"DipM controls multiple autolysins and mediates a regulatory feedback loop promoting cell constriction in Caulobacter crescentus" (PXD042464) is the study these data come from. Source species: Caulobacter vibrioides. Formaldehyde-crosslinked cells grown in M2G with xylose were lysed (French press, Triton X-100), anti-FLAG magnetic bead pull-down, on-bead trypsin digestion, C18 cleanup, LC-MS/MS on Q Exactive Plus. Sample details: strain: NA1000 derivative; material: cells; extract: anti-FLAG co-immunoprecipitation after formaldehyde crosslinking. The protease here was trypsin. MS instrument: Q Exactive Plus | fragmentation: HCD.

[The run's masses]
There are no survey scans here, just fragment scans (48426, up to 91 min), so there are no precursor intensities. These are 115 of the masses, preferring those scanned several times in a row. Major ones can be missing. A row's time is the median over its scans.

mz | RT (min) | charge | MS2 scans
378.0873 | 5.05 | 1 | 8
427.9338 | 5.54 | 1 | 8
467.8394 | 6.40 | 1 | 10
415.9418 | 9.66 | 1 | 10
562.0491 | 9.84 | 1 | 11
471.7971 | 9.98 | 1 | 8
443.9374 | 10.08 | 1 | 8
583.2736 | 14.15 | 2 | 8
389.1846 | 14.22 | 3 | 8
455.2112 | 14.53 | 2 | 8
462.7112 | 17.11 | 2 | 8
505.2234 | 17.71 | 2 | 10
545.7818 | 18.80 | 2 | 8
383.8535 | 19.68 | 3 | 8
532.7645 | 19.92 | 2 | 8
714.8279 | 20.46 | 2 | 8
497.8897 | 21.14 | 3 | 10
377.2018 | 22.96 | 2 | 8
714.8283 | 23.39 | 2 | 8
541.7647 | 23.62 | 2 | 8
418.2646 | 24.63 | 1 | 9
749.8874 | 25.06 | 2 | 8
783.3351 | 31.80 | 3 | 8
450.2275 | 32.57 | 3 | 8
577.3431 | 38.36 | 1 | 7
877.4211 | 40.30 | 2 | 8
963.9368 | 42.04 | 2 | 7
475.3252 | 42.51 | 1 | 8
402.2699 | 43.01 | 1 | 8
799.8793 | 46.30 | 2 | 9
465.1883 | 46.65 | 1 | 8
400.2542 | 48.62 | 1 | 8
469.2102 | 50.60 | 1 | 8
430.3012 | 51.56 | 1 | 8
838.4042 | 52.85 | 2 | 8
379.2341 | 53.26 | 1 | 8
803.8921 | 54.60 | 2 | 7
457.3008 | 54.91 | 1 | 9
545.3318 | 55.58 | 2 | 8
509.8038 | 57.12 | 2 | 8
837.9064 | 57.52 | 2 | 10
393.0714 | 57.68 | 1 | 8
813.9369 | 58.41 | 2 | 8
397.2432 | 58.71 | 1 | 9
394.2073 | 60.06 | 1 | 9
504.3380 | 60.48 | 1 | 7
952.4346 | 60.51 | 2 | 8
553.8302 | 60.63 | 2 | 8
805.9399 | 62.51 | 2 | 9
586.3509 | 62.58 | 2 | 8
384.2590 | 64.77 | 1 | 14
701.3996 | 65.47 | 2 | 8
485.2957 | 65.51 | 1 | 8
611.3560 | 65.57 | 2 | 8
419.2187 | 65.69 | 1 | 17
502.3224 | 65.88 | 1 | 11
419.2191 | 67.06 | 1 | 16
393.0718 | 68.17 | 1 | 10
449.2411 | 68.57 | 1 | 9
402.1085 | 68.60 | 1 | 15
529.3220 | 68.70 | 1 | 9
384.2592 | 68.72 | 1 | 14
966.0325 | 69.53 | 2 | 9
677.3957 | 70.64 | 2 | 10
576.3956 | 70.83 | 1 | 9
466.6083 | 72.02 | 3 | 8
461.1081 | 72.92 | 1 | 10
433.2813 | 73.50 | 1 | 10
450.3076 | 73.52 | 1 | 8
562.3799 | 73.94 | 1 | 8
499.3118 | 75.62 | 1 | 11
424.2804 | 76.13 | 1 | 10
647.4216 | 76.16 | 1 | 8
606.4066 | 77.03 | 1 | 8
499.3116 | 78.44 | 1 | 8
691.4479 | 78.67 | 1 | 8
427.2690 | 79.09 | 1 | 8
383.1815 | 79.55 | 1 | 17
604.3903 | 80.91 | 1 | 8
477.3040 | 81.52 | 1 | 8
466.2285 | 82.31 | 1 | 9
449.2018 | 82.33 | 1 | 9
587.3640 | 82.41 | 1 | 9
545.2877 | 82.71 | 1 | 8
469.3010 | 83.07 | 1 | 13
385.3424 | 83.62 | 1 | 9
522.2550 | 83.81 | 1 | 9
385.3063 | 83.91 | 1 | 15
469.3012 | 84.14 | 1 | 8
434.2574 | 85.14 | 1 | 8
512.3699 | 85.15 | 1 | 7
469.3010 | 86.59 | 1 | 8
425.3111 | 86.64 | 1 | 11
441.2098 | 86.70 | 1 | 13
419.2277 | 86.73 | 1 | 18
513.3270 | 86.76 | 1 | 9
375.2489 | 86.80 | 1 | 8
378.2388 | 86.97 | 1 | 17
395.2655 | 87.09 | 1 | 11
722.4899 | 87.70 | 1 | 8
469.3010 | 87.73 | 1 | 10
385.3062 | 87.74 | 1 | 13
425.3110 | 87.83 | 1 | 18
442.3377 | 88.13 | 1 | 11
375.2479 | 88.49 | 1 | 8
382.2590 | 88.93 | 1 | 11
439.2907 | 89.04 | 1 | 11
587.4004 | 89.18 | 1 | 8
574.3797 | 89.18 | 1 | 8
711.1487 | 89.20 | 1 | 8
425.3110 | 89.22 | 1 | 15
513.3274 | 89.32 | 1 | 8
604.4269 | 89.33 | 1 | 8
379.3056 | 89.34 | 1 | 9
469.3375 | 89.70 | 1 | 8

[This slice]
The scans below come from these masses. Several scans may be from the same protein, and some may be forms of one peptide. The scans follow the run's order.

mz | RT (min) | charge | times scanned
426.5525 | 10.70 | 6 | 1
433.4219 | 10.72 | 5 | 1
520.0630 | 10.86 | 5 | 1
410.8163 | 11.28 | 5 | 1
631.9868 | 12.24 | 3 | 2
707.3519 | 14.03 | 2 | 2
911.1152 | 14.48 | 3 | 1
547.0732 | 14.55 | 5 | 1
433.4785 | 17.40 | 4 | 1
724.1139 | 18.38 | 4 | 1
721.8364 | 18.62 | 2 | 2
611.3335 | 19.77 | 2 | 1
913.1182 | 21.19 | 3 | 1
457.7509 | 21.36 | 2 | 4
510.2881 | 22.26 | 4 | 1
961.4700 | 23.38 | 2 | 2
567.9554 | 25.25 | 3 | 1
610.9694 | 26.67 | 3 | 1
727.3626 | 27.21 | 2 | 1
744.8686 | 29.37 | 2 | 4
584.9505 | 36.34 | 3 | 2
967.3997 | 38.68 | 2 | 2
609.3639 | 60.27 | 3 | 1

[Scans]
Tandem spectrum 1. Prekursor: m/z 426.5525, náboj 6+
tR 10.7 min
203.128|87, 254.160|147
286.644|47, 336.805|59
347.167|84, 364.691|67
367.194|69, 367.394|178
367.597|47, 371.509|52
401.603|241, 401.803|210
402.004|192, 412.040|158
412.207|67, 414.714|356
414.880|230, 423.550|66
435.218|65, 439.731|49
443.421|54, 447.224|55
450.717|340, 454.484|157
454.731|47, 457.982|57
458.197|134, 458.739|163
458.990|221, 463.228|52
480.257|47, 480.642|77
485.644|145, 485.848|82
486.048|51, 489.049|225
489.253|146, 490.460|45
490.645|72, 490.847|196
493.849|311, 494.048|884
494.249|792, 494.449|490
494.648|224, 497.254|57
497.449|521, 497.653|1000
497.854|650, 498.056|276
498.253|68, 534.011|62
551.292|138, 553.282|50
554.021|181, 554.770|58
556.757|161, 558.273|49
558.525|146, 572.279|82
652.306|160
Likeliest peptide: APRPEGDRPRGPRPDGDRPQGDR
Conf.: probable
Other candidates: none close
From: Translation initiation factor IF-2 (infB, Q9AC25)
Ions assigned:
347.167: y3
572.279: y5
286.644: y5++
364.691: y6++
450.717: y8++
556.757: y10++
371.509: y10+++
414.714: y22^6
551.292: b5
458.197: y4-NH3
423.550: p-H2O^6
414.880: y22^6 iso1

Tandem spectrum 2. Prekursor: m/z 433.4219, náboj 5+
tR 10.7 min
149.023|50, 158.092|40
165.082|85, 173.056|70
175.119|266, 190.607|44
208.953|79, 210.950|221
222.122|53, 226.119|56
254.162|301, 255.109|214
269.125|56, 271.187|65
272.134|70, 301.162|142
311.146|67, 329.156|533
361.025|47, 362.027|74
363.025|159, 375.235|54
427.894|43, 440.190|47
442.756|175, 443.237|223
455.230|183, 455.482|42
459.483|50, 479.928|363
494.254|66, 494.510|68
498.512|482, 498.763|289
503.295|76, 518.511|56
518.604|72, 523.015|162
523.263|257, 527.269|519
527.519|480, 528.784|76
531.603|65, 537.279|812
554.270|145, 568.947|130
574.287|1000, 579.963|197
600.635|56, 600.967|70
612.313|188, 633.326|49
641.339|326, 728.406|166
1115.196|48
Likeliest peptide: GDRPQGDRPQGDRPQQTVR
Conf.: confident
Other candidates: none close
From: Translation initiation factor IF-2 (infB, Q9AC25)
Ions assigned:
175.119: y1
375.235: y3
503.295: y4
728.406: y6
442.756: y7++
528.784: y9++
641.339: y11++
427.894: y11+++
479.928: y12+++
537.279: y14+++
579.963: y15+++
612.313: y16+++
173.056: b2
329.156: b3
165.082: b3++
554.270: b5
158.092: y1-NH3
311.146: b3-H2O
269.125: b5-NH3++
301.162: a3

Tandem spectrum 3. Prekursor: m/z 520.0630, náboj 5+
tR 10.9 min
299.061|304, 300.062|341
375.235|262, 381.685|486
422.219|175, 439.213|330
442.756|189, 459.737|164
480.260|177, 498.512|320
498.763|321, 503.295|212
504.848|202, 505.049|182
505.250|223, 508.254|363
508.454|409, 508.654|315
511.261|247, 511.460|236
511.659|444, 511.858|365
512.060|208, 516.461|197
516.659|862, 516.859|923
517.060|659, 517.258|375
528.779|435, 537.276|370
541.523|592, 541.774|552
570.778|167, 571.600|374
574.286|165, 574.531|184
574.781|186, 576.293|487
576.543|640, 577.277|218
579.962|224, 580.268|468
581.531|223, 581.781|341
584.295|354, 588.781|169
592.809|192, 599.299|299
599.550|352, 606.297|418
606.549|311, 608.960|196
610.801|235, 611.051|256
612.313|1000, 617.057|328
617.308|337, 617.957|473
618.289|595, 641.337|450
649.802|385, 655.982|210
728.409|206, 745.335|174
Against scan 2, the neutral mass is about 433.21 Da heavier. Recurring here: that scan's y4, y6, y7++, y9++, y11++, y14+++, y15+++ and y16+++. Shifted by that mass, divided by the ion's charge: scan 2's b3++ to 381.685 (b7++ here).
Likeliest peptide: GGYRGDRPQGDRPQGDRPQQTVR
Conf.: confident
Other candidates: none close
From: Translation initiation factor IF-2 (infB, Q9AC25)
Ions assigned:
375.235: y3
503.295: y4
728.409: y6
442.756: y7++
528.779: y9++
592.809: y10++
641.337: y11++
537.276: y14+++
579.962: y15+++
612.313: y16+++
508.654: y22^5
381.685: b7++
580.268: b11++
439.213: b12+++
571.600: b16+++
655.982: b18+++
584.295: y10-NH3++
745.335: b7-NH3
649.802: b12-NH3++
516.461: p-H2O^5
516.659: p-NH3^5
516.859: p-NH3^5 iso1
517.060: p-NH3^5 iso2
517.258: p-NH3^5 iso3

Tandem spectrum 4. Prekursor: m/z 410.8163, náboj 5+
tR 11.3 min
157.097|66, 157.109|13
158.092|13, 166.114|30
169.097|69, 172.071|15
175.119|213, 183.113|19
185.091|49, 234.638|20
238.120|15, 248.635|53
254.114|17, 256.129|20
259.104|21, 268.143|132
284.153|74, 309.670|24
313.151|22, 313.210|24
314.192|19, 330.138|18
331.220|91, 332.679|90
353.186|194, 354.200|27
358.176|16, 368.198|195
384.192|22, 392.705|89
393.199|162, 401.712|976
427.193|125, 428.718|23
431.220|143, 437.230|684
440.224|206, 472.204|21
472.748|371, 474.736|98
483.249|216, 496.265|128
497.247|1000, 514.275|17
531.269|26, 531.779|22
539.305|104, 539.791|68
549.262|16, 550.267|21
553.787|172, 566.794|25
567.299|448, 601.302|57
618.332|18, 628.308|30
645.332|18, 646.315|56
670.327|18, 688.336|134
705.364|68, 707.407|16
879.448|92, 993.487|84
Likeliest peptide: TRTHAPASGNLAAPSSAERR
Conf.: confident
Other candidates: none close
From: Translation initiation factor IF-2 (infB, Q9AC25)
Ions assigned:
175.119: y1
331.220: y2
166.114: y2++
618.332: y5
309.670: y5++
705.364: y6
353.186: y6++
401.712: y7++
268.143: y7+++
437.230: y8++
472.748: y9++
496.265: b4
248.635: b4++
567.299: b5
284.153: b5++
332.679: b6++
368.198: b7++
879.448: b9
440.224: b9++
993.487: b10
497.247: b10++
553.787: b11++
157.109: y1-H2O
158.092: y1-NH3
313.210: y2-H2O
314.192: y2-NH3
514.275: y4-NH3
601.302: y5-NH3
688.336: y6-NH3
392.705: y7-H2O++
393.199: y7-NH3++
428.718: y8-NH3++
431.220: b9-H2O++
539.305: a5
157.097: PS-CO internal
169.097: AP internal
172.071: GN internal
185.091: PS internal
238.120: PAS-H2O internal
256.129: PAS internal
259.104: SGN internal
313.151: PASG internal
330.138: ASGN internal
427.193: PASGN internal
472.204: PSSAE internal
628.308: PSSAER internal

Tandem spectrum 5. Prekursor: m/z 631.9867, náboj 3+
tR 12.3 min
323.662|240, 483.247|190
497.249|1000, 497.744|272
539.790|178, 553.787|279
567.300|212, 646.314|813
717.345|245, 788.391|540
Compared with scan 4, the neutral mass is about 156.11 Da lighter. Recurring here: that scan's b5, b10++ and b11++. Shifted by that mass, divided by the ion's charge: scan 4's y7++ to 323.662 (y6++ here).
Likeliest peptide: TRTHAPASGNLAAPSSAER
Conf.: probable
Other candidates: none close
From: Translation initiation factor IF-2 (infB, Q9AC25)
Ions assigned:
646.314: y6
323.662: y6++
717.345: y7
788.391: y8
567.300: b5
497.249: b10++
553.787: b11++

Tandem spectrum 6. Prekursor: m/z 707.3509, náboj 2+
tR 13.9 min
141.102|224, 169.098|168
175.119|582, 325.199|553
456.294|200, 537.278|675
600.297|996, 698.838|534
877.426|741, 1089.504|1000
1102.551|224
Likeliest peptide: APRPDANANFGQR
Conf.: probable
Other candidates: none close
From: Translation initiation factor IF-2 (infB, Q9AC25)
Ions assigned:
175.119: y1
877.426: y8
1089.504: y10
169.098: b2
325.199: b3
537.278: b5
141.102: a2
698.838: p-NH3++

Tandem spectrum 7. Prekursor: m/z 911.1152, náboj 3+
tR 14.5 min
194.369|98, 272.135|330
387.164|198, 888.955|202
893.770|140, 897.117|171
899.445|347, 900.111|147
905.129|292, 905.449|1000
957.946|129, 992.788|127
Likeliest peptide: RDDRPSTTTYRPAPQGDRPFNQR
Conf.: possible
Other candidates: none close
From: Translation initiation factor IF-2 (infB, Q9AC25), if the peptide is right
Ions assigned:
272.135: b2
387.164: b3
957.946: b17++
905.129: p-H2O+++
905.449: p-NH3+++

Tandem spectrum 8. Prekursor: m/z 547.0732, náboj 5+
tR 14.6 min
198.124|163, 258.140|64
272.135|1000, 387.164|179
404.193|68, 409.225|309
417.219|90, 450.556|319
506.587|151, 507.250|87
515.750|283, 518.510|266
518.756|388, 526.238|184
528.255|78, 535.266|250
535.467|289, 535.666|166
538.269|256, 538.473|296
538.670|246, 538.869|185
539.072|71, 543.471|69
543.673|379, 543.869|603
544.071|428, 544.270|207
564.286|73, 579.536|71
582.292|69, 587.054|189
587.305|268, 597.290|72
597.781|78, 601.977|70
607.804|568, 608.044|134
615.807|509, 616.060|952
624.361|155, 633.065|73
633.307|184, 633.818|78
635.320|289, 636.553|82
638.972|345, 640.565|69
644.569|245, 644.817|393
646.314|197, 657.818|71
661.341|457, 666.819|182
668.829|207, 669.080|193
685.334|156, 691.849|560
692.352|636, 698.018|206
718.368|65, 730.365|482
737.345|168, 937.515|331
Likeliest peptide: RDDRPSTTTYRPAPQGDRPFNQR
Conf.: confident
Other candidates: none close
From: Translation initiation factor IF-2 (infB, Q9AC25)
Ions assigned:
417.219: y3
564.286: y4
661.341: y5
409.225: y6++
607.804: y10++
691.849: y12++
635.320: y16+++
698.018: y18+++
730.365: y19+++
272.135: b2
387.164: b3
515.750: b9++
450.556: b11+++
506.587: b13+++
638.972: b17+++
526.238: b4-NH3
666.819: b11-NH3++
543.471: p-H2O^5
543.673: p-NH3^5
543.869: p-NH3^5 iso1
544.071: p-NH3^5 iso2
544.270: p-NH3^5 iso3
692.352: y12++ iso1

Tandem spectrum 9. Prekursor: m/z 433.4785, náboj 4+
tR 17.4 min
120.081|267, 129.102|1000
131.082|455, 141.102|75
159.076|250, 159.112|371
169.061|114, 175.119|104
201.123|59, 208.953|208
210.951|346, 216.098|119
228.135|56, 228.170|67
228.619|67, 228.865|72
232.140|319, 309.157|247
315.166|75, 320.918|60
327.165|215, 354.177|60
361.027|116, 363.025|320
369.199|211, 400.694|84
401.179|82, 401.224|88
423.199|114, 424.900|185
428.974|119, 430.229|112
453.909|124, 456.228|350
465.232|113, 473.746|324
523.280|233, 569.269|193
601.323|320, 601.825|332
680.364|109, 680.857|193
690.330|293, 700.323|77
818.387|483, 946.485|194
Likeliest peptide: QGSVSAGVVKQSFSHGR
Conf.: confident
Other candidates: none close
From: Translation initiation factor IF-2 (infB, Q9AC25)
Ions assigned:
175.119: y1
232.140: y2
369.199: y3
456.228: y4
228.619: y4++
690.330: y6
818.387: y7
946.485: y8
473.746: y8++
523.280: y9++
601.323: y11++
401.224: y11+++
424.900: y12+++
680.364: y13++
453.909: y13+++
400.694: y7-H2O++
465.232: y8-NH3++
169.061: b2-NH3
354.177: b4-H2O
569.269: b7-H2O
428.974: p-H2O++++
131.082: SA-CO internal
159.076: SA internal
216.098: QS internal
228.135: AGV internal
228.170: VK internal
315.166: VSAG internal
120.081: imm(F)
601.825: y11++ iso1

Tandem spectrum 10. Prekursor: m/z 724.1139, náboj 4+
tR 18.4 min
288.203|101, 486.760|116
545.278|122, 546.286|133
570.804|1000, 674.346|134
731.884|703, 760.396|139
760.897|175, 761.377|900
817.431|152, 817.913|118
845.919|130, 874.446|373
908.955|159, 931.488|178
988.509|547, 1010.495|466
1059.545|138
Likeliest peptide: RHGEAPAPRPAPPQGGGGGSAGGLSQEELR
Conf.: probable
Other candidates: none close
From: Translation initiation factor IF-2 (infB, Q9AC25)
Ions assigned:
288.203: y2
546.286: y4
674.346: y5
761.377: y6
931.488: y8
988.509: y9
1059.545: y10
486.760: b9++
570.804: b11++
731.884: b14++
760.396: b15++
545.278: b17+++
845.919: b18++
1010.495: b23++
908.955: b20-H2O++
760.897: b15++ iso1

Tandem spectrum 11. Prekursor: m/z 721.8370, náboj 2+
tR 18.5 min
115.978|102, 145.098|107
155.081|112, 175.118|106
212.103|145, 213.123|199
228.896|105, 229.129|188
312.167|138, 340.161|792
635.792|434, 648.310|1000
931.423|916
Likeliest peptide: TAPGGQPADPNFDR
Conf.: probable
Other candidates: none close
From: Methyltransferase (CCNA_02340, A0A0H3CA74)
Ions assigned:
175.118: y1
648.310: y5
931.423: y8
635.792: y12++
155.081: b2-H2O
145.098: a2
212.103: PN internal
340.161: PGGQ internal

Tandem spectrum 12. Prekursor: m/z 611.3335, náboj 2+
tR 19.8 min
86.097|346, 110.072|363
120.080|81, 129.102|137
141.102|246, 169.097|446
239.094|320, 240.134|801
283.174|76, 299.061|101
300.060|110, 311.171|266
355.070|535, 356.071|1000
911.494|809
Likeliest peptide: PAAAPATPEIQR
Conf.: likely
Other candidates: none close
From: Translation initiation factor IF-2 (infB, Q9AC25), if the peptide is right
Ions assigned:
911.494: y8
169.097: b2
240.134: b3
311.171: b4
141.102: a2
283.174: a4
86.097: imm(L/I)

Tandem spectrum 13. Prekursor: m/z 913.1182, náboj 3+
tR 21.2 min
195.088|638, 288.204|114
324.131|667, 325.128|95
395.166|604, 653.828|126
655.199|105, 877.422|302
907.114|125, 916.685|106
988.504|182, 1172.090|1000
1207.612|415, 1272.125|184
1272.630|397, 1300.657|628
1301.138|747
Relative to scan 10, the neutral mass is about 156.09 Da lighter. Recurring here: that scan's y2 and y9. Moved by the same mass, divided by the ion's charge: scan 10's b14++ to 653.828 (b13++ here).
Likeliest peptide: HGEAPAPRPAPPQGGGGGSAGGLSQEELR
Conf.: probable
Other candidates: none close
From: Translation initiation factor IF-2 (infB, Q9AC25)
Ions assigned:
288.204: y2
988.504: y9
877.422: y19++
1172.090: y25++
1207.612: y26++
1272.125: y27++
1300.657: y28++
195.088: b2
324.131: b3
395.166: b4
653.828: b13++
907.114: p-H2O+++
1272.630: y27++ iso1

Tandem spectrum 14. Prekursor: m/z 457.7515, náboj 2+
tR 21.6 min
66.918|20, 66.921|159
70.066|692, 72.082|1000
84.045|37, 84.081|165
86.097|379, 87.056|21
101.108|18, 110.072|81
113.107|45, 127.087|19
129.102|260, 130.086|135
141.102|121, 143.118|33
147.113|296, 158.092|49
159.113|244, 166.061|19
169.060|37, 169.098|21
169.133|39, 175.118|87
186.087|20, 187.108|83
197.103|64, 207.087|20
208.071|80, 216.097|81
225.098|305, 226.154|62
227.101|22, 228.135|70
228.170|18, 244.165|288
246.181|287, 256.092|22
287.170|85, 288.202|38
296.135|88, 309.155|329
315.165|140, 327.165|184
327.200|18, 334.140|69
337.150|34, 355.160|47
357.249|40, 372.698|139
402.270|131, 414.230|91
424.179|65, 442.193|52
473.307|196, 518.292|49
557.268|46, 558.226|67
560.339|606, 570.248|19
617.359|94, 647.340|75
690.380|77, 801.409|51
Likeliest peptide: [Gln->pyro-Glu]-QGSVSAGVVK
Conf.: confident
Other candidates: none close
From: Translation initiation factor IF-2 (infB, Q9AC25)
Ions assigned:
147.113: y1
246.181: y2
402.270: y4
473.307: y5
560.339: y6
169.060: b2
256.092: b3
355.160: b4
442.193: b5
570.248: b7
129.102: y1-H2O
130.086: y1-NH3
228.170: y2-H2O
337.150: b4-H2O
424.179: b5-H2O
84.045: a1
327.165: a4
216.097: SAG internal
228.135: AGV internal
315.165: VSAG internal
327.200: AGVV internal
72.082: imm(V)
84.081: imm(K-NH3)
101.108: imm(K)
Apparently also in the isolation window: SHAFDLPK [z=2] - b2 225.098, y2 244.165, b3 296.135, y3 357.249, b5 558.226, y6 690.380

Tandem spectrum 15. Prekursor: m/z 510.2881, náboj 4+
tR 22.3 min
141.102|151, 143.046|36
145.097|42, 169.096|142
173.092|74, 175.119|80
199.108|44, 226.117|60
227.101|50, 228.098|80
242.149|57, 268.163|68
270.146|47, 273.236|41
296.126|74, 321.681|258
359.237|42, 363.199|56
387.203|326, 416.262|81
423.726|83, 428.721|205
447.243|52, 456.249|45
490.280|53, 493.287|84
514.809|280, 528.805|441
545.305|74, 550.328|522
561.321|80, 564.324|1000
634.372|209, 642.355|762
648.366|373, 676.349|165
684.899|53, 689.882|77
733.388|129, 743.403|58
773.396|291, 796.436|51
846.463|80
Likeliest peptide: PRGPRPGVPAAAPATPEIQR
Conf.: probable
Other candidates: none close
From: Translation initiation factor IF-2 (infB, Q9AC25)
Ions assigned:
175.119: y1
416.262: y3
545.305: y4
642.355: y5
321.681: y5++
743.403: y6
456.249: y8++
493.287: b10++
528.805: b11++
564.324: b12++
648.366: b14++
363.199: y6-H2O++
796.436: y7-H2O
447.243: y8-H2O++
689.882: b15-H2O++
141.102: PA-CO internal
145.097: AT-CO internal
169.096: PA internal
173.092: AT internal
199.108: TP internal
227.101: PE internal
242.149: IQ internal
268.163: VPA internal
270.146: PAT internal

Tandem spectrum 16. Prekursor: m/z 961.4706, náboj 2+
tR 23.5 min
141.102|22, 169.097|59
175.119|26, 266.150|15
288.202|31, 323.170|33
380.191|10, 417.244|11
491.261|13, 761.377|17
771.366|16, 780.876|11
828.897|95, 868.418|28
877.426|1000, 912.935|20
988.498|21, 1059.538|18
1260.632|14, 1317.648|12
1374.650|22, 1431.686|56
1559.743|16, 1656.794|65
Compared with scan 13, the neutral mass is about 815.41 Da lighter. The peaks in common include scan 13's y2, y9 and y19++.
Likeliest peptide: PAPPQGGGGGSAGGLSQEELR
Conf.: confident
Other candidates: none close
From: Translation initiation factor IF-2 (infB, Q9AC25)
Ions assigned:
175.119: y1
288.202: y2
417.244: y3
761.377: y6
988.498: y9
1059.538: y10
1260.632: y13
1317.648: y14
1374.650: y15
1431.686: y16
1559.743: y17
1656.794: y18
828.897: y18++
877.426: y19++
912.935: y20++
169.097: b2
266.150: b3
491.261: b5
771.366: y17-H2O++
868.418: y19-H2O++
141.102: a2
323.170: PPQ internal
380.191: PPQG internal

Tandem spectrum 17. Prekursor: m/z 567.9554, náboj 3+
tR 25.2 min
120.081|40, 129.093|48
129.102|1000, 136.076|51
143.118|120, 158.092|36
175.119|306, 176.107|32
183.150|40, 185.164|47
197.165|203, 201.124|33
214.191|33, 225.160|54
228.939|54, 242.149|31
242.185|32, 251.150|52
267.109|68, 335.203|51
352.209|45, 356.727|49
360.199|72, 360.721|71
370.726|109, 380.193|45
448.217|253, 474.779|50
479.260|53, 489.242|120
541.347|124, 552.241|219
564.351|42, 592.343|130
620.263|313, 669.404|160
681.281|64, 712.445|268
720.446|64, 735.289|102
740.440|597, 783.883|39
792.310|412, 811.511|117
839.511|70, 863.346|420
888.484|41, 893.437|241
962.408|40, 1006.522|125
Likeliest peptide: GRLTIQAVAGDGDSADR
Conf.: confident
Other candidates: none close
From: Translation initiation factor IF-2 (infB, Q9AC25)
Ions assigned:
175.119: y1
448.217: y4
620.263: y6
735.289: y7
792.310: y8
863.346: y9
962.408: y10
541.347: b5
669.404: b6
335.203: b6++
740.440: b7
370.726: b7++
839.511: b8
158.092: y1-NH3
712.445: a7
811.511: a8
242.149: IQ internal

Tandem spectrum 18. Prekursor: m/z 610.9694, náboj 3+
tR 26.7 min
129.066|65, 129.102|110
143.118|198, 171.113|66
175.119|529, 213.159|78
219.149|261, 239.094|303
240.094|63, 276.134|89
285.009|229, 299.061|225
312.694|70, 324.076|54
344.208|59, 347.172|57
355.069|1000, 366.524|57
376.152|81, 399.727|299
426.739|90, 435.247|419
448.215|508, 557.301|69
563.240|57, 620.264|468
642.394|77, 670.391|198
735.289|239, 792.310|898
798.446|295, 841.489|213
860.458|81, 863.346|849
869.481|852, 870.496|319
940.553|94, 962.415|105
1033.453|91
Compared with scan 17, this peptide measures about 129.04 Da heavier. Shared peaks include scan 17's y1, y4, y6, y7, y8, y9 and y10. Moved by the same mass, divided by the ion's charge: scan 17's b5 to 670.391 (b6 here), b6 to 798.446 (b7 here), b6++ to 399.727 (b7++ here), b7 to 869.481 (b8 here), b7++ to 435.247 (b8++ here).
Likeliest peptide: EGRLTIQAVAGDGDSADR
Conf.: confident
Other candidates: none close
From: Translation initiation factor IF-2 (infB, Q9AC25)
Ions assigned:
175.119: y1
448.215: y4
563.240: y5
620.264: y6
735.289: y7
792.310: y8
863.346: y9
962.415: y10
1033.453: y11
557.301: b5
670.391: b6
798.446: b7
399.727: b7++
869.481: b8
435.247: b8++
642.394: a6
841.489: a8
129.066: AG internal
143.118: AV-CO internal
171.113: AV internal

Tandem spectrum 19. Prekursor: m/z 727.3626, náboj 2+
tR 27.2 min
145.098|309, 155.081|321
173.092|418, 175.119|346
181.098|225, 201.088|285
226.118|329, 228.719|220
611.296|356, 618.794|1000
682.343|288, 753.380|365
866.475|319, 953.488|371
Likeliest peptide: ATAEQSLAAYETAK
Conf.: probable
Other candidates: none close
From: Periplasmic multidrug efflux lipoprotein (CCNA_01261, A0A0H3C6X3)
Ions assigned:
611.296: y5
682.343: y6
753.380: y7
866.475: y8
953.488: y9
173.092: b2
155.081: b2-H2O
226.118: b3-H2O
145.098: a2
201.088: AE internal

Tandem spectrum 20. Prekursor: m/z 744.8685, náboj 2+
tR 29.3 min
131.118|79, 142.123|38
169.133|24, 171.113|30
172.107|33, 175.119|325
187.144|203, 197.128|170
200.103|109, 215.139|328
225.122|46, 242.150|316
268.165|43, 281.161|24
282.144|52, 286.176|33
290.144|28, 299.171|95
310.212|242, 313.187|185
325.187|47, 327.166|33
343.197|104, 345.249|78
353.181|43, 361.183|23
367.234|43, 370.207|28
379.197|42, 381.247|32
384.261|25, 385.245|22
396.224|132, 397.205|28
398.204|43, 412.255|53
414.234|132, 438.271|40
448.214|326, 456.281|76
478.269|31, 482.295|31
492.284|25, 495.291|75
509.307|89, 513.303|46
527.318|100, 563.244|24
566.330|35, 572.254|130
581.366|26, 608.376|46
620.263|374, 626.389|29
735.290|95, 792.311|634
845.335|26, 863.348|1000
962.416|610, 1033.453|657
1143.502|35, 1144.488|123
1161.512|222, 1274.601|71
Against scan 17, the neutral mass is about 213.12 Da lighter. Shared peaks include scan 17's y1, y4, y6, y7, y8, y9 and y10. Moved by the same mass: scan 17's b6 to 456.281 (b4 here), b7 to 527.318 (b5 here), b8 to 626.389 (b6 here).
Likeliest peptide: LTIQAVAGDGDSADR
Conf.: confident
Other candidates: none close
From: Translation initiation factor IF-2 (infB, Q9AC25)
Ions assigned:
175.119: y1
290.144: y2
361.183: y3
448.214: y4
563.244: y5
620.263: y6
735.290: y7
792.311: y8
863.348: y9
962.416: y10
1033.453: y11
1161.512: y12
1274.601: y13
215.139: b2
456.281: b4
527.318: b5
626.389: b6
845.335: y9-H2O
1143.502: y12-H2O
1144.488: y12-NH3
572.254: y12-H2O++
197.128: b2-H2O
310.212: b3-H2O
438.271: b4-H2O
509.307: b5-H2O
608.376: b6-H2O
187.144: a2
171.113: AV internal
172.107: QA-CO internal
200.103: QA internal
242.150: IQ internal
299.171: QAV internal
313.187: IQA internal
325.187: TIQ-H2O internal
343.197: TIQ internal
370.207: QAVA internal
412.255: IQAV internal
414.234: TIQA internal

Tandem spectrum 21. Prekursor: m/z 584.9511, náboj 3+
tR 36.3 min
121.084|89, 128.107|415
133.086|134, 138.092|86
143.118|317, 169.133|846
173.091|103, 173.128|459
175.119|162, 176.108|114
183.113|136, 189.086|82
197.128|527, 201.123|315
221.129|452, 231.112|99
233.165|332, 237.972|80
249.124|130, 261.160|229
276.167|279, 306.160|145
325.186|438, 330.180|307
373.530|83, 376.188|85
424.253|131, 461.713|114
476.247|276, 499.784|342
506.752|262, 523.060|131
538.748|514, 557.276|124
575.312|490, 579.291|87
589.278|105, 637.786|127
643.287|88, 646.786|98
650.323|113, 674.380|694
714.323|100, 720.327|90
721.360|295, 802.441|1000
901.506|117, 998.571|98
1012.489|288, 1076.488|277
Likeliest peptide: VTFLDTPGHAAFSSM[Oxidation]R
Conf.: confident
Other candidates: none close
From: Translation initiation factor IF-2 (infB, Q9AC25)
Ions assigned:
175.119: y1
643.287: y5
714.323: y6
461.713: y8++
1076.488: y10
538.748: y10++
589.278: y11++
646.786: y12++
201.123: b2
579.291: y5-CH4SO
650.323: y6-CH4SO
721.360: y7-CH4SO
1012.489: y10-CH4SO
506.752: y10-CH4SO++
557.276: y11-CH4SO++
637.786: y12-H2O++
183.113: b2-H2O
330.180: b3-H2O
173.128: a2
376.188: FLD internal

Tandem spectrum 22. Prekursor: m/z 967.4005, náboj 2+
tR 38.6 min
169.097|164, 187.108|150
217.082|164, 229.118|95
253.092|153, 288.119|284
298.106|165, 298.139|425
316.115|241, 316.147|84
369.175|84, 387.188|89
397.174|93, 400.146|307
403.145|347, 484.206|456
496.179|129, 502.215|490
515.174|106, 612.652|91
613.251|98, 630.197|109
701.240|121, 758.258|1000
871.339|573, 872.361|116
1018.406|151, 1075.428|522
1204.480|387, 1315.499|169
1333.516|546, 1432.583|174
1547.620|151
Likeliest peptide: VSEADVEEGFIGADDHDE
Conf.: confident
Other candidates: none close
From: Translation initiation factor IF-2 (infB, Q9AC25)
Ions assigned:
400.146: y3
515.174: y4
630.197: y5
701.240: y6
758.258: y7
871.339: y8
1018.406: y9
1075.428: y10
1204.480: y11
1333.516: y12
1432.583: y13
1547.620: y14
187.108: b2
316.147: b3
387.188: b4
502.215: b5
1315.499: y12-H2O
169.097: b2-H2O
298.139: b3-H2O
369.175: b4-H2O
484.206: b5-H2O
217.082: SE internal
229.118: VE internal
253.092: DH internal
288.119: SEA internal
316.115: EAD internal
403.145: SEAD internal

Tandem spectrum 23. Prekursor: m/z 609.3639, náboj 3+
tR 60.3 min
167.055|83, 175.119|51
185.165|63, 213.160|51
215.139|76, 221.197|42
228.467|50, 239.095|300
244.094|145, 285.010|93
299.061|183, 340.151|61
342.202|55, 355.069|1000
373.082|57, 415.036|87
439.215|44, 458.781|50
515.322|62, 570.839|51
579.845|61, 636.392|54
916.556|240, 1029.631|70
Likeliest peptide: QDIVVLELGTLQTLKR
Conf.: probable
Other candidates: none close
From: Translation initiation factor IF-2 (infB, Q9AC25)
Ions assigned:
175.119: y1
916.556: y8
458.781: y8++
1029.631: y9
515.322: y9++
579.845: y10++
636.392: y11++
244.094: b2
570.839: y10-H2O++
340.151: b3-NH3
439.215: b4-NH3
342.202: VLE internal

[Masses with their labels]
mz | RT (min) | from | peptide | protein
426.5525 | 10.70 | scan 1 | APRPEGDRPRGPRPDGDRPQGDR | infB
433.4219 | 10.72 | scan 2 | GDRPQGDRPQGDRPQQTVR | infB
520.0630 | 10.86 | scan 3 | GGYRGDRPQGDRPQGDRPQQTVR | infB
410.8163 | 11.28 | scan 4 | TRTHAPASGNLAAPSSAERR | infB
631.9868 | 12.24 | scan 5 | TRTHAPASGNLAAPSSAER | infB
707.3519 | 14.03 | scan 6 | APRPDANANFGQR | infB
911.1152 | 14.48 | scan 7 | RDDRPSTTTYRPAPQGDRPFNQR (uncertain) | infB, if the peptide is right
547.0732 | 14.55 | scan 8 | RDDRPSTTTYRPAPQGDRPFNQR | infB
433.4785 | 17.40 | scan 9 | QGSVSAGVVKQSFSHGR | infB
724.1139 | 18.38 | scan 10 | RHGEAPAPRPAPPQGGGGGSAGGLSQEELR | infB
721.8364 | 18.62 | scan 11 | TAPGGQPADPNFDR | Methyltransferase (A0A0H3CA74)
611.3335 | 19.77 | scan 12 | PAAAPATPEIQR (uncertain) | infB, if the peptide is right
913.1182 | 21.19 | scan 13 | HGEAPAPRPAPPQGGGGGSAGGLSQEELR | infB
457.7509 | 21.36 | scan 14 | [Gln->pyro-Glu]-QGSVSAGVVK | infB
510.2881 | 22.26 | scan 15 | PRGPRPGVPAAAPATPEIQR | infB
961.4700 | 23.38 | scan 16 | PAPPQGGGGGSAGGLSQEELR | infB
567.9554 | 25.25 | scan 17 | GRLTIQAVAGDGDSADR | infB
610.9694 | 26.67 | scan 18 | EGRLTIQAVAGDGDSADR | infB
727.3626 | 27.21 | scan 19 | ATAEQSLAAYETAK | Periplasmic multidrug efflux lipoprotein (A0A0H3C6X3)
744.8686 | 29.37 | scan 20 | LTIQAVAGDGDSADR | infB
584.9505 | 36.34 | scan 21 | VTFLDTPGHAAFSSM[Oxidation]R | infB
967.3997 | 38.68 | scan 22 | VSEADVEEGFIGADDHDE | infB
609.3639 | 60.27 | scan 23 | QDIVVLELGTLQTLKR | infB

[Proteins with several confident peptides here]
- Scans 1, 2, 3, 4, 5, 6, 8, 9, 10, 13, 14, 15, 16, 17, 18, 20, 21, 22 and 23: 19 peptides of Translation initiation factor IF-2 (infB, Q9AC25). These scans cover residues 22-38, 49-97, 214-295, 314-333, 377-394, 484-501, 557-572 and 951-966 of its 1009 residues. Scans 7 and 12 may belong here too.